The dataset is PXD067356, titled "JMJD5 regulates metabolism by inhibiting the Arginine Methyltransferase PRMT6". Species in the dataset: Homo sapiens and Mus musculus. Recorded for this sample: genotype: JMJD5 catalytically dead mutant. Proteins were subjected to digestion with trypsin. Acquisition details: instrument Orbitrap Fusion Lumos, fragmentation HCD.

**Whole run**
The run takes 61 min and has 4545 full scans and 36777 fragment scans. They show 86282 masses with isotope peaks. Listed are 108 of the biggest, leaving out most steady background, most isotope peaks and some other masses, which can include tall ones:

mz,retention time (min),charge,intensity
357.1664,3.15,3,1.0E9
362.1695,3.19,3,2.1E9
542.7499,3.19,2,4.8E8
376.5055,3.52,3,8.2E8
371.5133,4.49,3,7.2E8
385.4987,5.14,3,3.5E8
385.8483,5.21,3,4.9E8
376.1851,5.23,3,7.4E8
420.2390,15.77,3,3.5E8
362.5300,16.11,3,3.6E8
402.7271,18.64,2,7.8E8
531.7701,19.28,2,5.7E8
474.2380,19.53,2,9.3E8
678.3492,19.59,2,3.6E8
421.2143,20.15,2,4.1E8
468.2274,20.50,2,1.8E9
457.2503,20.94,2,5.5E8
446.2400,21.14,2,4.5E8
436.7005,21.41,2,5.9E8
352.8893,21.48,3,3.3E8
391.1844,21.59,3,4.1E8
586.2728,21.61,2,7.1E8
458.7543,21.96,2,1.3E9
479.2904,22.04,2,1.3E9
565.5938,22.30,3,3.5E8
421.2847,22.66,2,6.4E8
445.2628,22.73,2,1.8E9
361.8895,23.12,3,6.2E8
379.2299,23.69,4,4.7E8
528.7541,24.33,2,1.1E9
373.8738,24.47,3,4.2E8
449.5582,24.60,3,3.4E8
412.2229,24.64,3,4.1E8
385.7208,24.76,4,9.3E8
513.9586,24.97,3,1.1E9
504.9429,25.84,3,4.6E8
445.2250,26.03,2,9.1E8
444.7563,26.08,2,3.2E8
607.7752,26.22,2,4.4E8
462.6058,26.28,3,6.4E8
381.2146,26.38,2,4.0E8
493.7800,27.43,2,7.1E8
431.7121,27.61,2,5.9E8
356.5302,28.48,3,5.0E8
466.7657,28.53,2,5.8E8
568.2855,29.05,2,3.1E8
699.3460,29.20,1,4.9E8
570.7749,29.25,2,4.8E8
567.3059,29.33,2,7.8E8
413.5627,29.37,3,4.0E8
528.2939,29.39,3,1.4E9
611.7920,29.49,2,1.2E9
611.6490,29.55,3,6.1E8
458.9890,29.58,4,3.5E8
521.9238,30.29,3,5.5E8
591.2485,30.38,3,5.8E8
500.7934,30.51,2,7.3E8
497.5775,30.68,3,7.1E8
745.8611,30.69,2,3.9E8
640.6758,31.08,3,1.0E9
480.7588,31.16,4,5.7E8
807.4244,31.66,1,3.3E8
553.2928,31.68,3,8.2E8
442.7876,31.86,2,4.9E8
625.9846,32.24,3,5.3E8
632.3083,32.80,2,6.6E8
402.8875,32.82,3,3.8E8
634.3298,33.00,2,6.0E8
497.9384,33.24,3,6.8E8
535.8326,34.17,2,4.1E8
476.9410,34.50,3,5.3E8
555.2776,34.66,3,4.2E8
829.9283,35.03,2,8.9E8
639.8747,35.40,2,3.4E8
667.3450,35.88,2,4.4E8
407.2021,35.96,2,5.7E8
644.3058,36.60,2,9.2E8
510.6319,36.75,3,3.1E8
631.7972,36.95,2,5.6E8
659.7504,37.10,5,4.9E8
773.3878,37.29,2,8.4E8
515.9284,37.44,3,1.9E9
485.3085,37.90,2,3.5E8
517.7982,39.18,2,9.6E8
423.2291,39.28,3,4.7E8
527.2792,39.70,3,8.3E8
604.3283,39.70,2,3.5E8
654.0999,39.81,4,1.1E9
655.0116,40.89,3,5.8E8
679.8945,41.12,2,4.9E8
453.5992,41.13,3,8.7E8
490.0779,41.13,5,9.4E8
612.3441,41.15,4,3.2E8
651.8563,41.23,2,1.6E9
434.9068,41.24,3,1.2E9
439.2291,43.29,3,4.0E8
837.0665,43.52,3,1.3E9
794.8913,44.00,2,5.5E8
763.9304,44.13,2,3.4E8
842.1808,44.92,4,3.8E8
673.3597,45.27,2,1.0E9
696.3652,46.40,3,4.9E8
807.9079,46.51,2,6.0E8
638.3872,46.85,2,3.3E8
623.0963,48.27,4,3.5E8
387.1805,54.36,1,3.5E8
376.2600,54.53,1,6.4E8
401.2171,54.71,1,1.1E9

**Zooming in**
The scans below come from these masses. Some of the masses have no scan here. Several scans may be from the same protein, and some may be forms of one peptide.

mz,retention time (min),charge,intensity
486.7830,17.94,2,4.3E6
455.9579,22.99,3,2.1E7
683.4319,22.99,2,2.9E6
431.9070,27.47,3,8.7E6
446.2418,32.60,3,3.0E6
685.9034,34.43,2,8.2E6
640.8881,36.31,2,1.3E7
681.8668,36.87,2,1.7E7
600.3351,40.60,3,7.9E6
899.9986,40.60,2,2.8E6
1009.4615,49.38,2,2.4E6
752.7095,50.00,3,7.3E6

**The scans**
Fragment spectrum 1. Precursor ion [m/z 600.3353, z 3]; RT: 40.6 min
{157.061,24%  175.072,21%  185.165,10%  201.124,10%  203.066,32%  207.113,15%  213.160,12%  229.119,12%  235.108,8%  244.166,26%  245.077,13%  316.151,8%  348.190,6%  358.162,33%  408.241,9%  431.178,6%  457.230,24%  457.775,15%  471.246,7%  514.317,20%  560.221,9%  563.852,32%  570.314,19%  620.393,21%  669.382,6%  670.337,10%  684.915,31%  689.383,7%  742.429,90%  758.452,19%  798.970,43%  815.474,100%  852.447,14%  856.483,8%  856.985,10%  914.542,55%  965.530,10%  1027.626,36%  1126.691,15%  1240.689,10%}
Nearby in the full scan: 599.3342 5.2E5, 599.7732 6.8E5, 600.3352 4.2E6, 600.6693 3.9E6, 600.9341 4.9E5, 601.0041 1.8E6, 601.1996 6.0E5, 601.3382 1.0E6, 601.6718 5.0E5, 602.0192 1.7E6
What it could be:
#1 SDIDEIVLVGGSTRIPK, 0.99
From: Endoplasmic reticulum chaperone BiP (HSPA5, P11021)
Annotated peaks:
a2 175.072
internal IV-CO 185.165
internal DI-CO 201.124
b2 203.066
internal IV 213.160
internal DI 229.119
y2 244.166
internal DE 245.077
b3 316.151
internal IDE 358.162
y8^2 408.241
b4 431.178
internal DEIV 457.230
y9^2 457.775
internal IDEI 471.246
y10^2 514.317
b5 560.221
y11^2 563.852
y12^2 620.393
y13^2 684.915
y14^2 742.429
y7 758.452
y15^2 798.970
y8 815.474
y16^2 856.483
y16^2 13C 856.985
y9 914.542
y10 1027.626
y11 1126.691
Another precursor seems to contribute: SFLYEIVSNK, 2+, precursor 600.32. Ions: b2 235.108, b3 348.190, y6 689.383, b7 852.447, y8 965.530

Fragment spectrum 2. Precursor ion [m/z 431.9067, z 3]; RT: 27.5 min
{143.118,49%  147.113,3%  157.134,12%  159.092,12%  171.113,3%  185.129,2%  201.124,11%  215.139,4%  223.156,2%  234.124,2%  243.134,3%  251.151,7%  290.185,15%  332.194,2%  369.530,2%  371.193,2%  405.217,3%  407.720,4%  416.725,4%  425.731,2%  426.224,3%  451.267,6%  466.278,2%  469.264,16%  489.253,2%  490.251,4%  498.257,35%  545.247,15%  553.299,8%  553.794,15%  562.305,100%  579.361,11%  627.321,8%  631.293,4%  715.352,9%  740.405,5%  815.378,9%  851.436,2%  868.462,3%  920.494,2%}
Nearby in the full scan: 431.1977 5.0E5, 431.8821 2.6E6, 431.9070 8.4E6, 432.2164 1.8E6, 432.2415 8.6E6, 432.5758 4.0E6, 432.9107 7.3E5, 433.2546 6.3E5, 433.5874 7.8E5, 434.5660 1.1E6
What it could be:
#1 GIWSRDIRYK, 0.99
From: DNA-directed RNA polymerase III subunit RPC6 (POLR3F, Q9H1D9)
Annotated peaks:
a2 143.118
y1 147.113
imm(W) 159.092
b2 171.113
y4^2 290.185
y3 466.278
y7^2 469.264
internal WSRD 545.247
y8-H2O^2 553.299
y8-NH3^2 553.794
y8^2 562.305
y4 579.361
b6 715.352
y7-NH3 920.494

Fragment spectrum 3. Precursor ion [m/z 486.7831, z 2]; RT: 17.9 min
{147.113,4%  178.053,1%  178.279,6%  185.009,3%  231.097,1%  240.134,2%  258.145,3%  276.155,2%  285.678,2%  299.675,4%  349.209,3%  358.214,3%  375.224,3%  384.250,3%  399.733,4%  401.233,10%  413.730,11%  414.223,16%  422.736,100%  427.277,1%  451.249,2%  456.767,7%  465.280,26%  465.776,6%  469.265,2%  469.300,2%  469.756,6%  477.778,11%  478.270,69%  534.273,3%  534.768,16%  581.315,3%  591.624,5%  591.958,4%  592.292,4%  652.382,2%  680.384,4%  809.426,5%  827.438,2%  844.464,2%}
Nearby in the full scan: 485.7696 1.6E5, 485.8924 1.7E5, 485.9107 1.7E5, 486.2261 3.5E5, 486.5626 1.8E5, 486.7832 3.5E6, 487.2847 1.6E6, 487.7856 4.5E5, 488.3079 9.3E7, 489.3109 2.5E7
What it could be:
#1 [Carbamyl]-LRREVEK, 0.80
From: Endoplasmic reticulum chaperone BiP (HSPA5, P11021), if the peptide is right
Annotated peaks:
y1 147.113
y2-H2O 258.145
y2 276.155
b4^2 299.675
b5^2 349.209
y3 375.224
y6-H2O^2 399.733
b6^2 413.730
b3 469.300
parent-H2O^2 477.778
parent-NH3^2 478.270
b4-NH3 581.315
b5-NH3 680.384
b6-NH3 809.426

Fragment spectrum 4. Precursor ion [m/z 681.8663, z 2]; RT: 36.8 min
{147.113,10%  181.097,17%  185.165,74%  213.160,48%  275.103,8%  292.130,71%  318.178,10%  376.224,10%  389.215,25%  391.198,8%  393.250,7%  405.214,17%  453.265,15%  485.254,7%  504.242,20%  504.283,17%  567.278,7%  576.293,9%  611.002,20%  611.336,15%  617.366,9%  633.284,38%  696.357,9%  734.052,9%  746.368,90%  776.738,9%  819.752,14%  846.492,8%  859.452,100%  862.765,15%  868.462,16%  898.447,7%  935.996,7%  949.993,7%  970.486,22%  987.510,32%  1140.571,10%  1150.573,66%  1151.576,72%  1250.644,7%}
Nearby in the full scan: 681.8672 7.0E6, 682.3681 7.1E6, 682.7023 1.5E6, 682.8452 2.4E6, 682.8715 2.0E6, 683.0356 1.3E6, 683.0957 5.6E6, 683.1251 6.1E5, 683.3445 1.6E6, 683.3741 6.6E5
What it could be:
#1 LVYQIIEDAGNK, 0.99
From: DNA-directed RNA polymerase III subunit RPC6 (POLR3F, Q9H1D9)
Annotated peaks:
y1 147.113
a2 185.165
b2 213.160
internal YQ 292.130
y3 318.178
b3 376.224
y4 389.215
internal VYQ 391.198
internal YQI 405.214
y9-H2O^2 485.254
y5 504.242
b4 504.283
y10-NH3^2 567.278
b5 617.366
y6 633.284
y7 746.368
y8 859.452
y9-NH3 970.486
y9 987.510
y10 1150.573
y10 13C 1151.576

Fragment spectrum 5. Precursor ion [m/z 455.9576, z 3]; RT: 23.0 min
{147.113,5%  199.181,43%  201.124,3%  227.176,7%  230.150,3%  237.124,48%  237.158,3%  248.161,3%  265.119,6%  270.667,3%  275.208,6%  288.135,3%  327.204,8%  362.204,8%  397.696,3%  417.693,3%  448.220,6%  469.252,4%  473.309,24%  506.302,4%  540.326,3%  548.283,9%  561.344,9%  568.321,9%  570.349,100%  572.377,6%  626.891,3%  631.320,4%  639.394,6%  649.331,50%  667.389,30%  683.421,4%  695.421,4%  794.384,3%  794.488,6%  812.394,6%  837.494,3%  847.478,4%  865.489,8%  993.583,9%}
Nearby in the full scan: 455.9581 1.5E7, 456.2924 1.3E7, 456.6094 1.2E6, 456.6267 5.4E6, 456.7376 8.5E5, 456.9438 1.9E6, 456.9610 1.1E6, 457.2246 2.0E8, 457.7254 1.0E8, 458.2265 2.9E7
What it could be:
#1 LIPRNTVVPTKK, 0.99
From: Endoplasmic reticulum chaperone BiP (HSPA5, P11021)
Annotated peaks:
y1 147.113
a2 199.181
internal TV 201.124
b2 227.176
internal TK 230.150
y4^2 237.158
y2 275.208
internal PTK 327.204
internal PRNT 469.252
y4 473.309
y10-H2O^2 561.344
internal PRNTV 568.321
y10^2 570.349
y5 572.377
y11^2 626.891
internal PRNTVV 667.389
b6 695.421
b7 794.488

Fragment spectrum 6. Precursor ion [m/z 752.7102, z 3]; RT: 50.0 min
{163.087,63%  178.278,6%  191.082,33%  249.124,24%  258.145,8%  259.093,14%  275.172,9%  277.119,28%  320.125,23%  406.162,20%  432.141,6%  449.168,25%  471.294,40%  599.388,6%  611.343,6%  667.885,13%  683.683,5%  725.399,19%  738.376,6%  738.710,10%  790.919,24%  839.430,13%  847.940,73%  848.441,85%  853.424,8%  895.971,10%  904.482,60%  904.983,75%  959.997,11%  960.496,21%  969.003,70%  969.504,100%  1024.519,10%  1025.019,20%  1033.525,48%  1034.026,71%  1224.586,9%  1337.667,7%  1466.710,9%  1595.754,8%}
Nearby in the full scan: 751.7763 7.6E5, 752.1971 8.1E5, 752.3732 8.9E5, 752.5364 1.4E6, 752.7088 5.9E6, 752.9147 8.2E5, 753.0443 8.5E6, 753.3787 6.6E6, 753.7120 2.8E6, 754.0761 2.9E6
What it could be:
#1 [Carbamyl]-FEELNMDLFRSTMKPVQK, 0.80
From: Endoplasmic reticulum chaperone BiP (HSPA5, P11021), if the peptide is right
Annotated peaks:
a1 163.087
b1 191.082
y2-NH3 258.145
internal EE 259.093
y2 275.172
b2 320.125
b3 449.168
y4 471.294
y5 599.388
y10^2 611.343
y11^2 667.885
y12^2 725.399
y13^2 790.919
y14-NH3^2 839.430
y14^2 847.940
y14^2 13C 848.441
y15-NH3^2 895.971
y15^2 904.482
y15^2 13C 904.983
y16-H2O^2 959.997
y16-NH3^2 960.496
y16^2 969.003
y16^2 13C 969.504
y17-H2O^2 1024.519
y17-NH3^2 1025.019
y17^2 1033.525
y17^2 13C 1034.026

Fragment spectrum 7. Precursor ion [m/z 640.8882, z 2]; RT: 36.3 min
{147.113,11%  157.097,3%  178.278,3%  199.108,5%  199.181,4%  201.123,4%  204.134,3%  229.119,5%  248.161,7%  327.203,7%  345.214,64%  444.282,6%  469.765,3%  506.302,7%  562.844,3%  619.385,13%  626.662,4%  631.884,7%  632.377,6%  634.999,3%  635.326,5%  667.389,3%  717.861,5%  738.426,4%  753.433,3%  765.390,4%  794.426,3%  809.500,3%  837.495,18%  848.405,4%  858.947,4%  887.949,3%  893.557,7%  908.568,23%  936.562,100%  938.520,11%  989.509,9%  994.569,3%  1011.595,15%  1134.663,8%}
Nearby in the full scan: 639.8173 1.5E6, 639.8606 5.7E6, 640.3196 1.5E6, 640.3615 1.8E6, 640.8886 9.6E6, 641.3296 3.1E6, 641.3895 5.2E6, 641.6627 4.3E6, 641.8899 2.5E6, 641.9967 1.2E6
What it could be:
#1 [Carbamyl]-LIPRNTVVPTK, 0.90
From: Endoplasmic reticulum chaperone BiP (HSPA5, P11021)
Annotated peaks:
y1 147.113
b1 157.097
internal PT 199.108
internal TV 201.123
y2 248.161
y3-H2O 327.203
y3 345.214
y4 444.282
y9^2 506.302
y10^2 562.844
parent-H2O^2 631.884
parent-NH3^2 632.377
internal PRNTVV 667.389
b6 738.426
a7 809.500
b7 837.495
a8 908.568
b8 936.562
y9-NH3 994.569
y9 1011.595
b10 1134.663

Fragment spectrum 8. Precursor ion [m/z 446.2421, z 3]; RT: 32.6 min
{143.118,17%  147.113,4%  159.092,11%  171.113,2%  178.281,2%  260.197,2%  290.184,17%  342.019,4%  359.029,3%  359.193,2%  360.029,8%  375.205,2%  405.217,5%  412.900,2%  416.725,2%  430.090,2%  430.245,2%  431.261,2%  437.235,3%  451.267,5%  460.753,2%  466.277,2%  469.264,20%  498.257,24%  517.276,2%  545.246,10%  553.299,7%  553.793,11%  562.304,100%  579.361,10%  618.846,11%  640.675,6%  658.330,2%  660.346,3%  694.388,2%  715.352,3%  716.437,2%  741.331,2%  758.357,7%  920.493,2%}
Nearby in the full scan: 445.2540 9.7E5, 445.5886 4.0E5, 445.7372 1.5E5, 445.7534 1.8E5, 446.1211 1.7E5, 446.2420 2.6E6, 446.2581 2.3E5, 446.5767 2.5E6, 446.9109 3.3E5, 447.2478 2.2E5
Relative to scan 2, this peptide measures about 43.01 Da heavier. The peaks in common include that scan's y1, y3, y4, y4^2, y7^2 and y8^2. Moved by the same mass: scan 2's b6 to 758.357.
What it could be:
#1 [Carbamyl]-GIWSRDIRYK, 0.90
From: DNA-directed RNA polymerase III subunit RPC6 (POLR3F, Q9H1D9)
Annotated peaks:
y1 147.113
imm(W) 159.092
y4^2 290.184
y8^3 375.205
y9^3 412.900
y7-NH3^2 460.753
y3 466.277
y7^2 469.264
internal WSRD 545.246
y8-H2O^2 553.299
y8-NH3^2 553.793
y8^2 562.304
y4 579.361
y9^2 618.846
y5 694.388
b6-NH3 741.331
b6 758.357
y7-NH3 920.493

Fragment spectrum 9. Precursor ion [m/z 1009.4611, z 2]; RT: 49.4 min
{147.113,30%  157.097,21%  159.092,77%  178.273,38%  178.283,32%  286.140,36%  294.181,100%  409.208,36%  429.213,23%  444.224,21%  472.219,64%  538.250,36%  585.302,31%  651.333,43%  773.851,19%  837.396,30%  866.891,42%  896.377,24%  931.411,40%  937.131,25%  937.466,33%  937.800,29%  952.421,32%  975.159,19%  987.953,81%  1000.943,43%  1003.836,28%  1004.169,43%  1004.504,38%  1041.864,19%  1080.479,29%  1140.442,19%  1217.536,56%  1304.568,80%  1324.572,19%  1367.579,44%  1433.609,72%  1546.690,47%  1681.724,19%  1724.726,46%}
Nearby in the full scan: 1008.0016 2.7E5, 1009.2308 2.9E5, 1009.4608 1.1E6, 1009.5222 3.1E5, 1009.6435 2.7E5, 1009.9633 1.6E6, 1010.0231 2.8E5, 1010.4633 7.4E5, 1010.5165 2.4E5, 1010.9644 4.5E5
What it could be:
#1 [Carbamyl]-IEWLESHQDADIEDFK, 0.85
From: Endoplasmic reticulum chaperone BiP (HSPA5, P11021)
Annotated peaks:
y1 147.113
b1 157.097
imm(W) 159.092
b2 286.140
y2 294.181
y3 409.208
internal EWL 429.213
a3 444.224
b3 472.219
y4 538.250
b4 585.302
y5 651.333
y13^2 773.851
y7 837.396
y14^2 866.891
y15^2 931.411
y8 952.421
parent-NH3^2 1000.943
y9 1080.479
y10 1217.536
y11 1304.568
b11 1367.579
y12 1433.609
y13 1546.690
b14 1724.726

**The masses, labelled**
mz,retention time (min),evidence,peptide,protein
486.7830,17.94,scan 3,[Carbamyl]-LRREVEK (uncertain),"HSPA5, if the peptide is right"
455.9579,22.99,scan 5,LIPRNTVVPTKK,HSPA5
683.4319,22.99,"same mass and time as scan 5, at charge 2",LIPRNTVVPTKK,HSPA5
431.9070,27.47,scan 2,GIWSRDIRYK,POLR3F
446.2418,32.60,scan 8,[Carbamyl]-GIWSRDIRYK,POLR3F
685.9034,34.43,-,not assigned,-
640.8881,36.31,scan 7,[Carbamyl]-LIPRNTVVPTK,HSPA5
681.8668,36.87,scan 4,LVYQIIEDAGNK,POLR3F
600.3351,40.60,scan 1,SDIDEIVLVGGSTRIPK,HSPA5
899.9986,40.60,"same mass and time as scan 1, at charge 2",SDIDEIVLVGGSTRIPK,HSPA5
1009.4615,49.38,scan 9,[Carbamyl]-IEWLESHQDADIEDFK,HSPA5
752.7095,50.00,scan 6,[Carbamyl]-FEELNMDLFRSTMKPVQK (uncertain),"HSPA5, if the peptide is right"

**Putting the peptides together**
- Scans 1, 5, 7 and 9: 4 peptides of Endoplasmic reticulum chaperone BiP (HSPA5, P11021). These scans cover residues 354-370, 436-447 and 602-617 of its 654 residues. Scans 3 and 6 may belong here too.
- Scans 2, 4 and 8: 2 peptides of DNA-directed RNA polymerase III subunit RPC6 (POLR3F, Q9H1D9). These scans cover residues 94-115 of its 316 residues.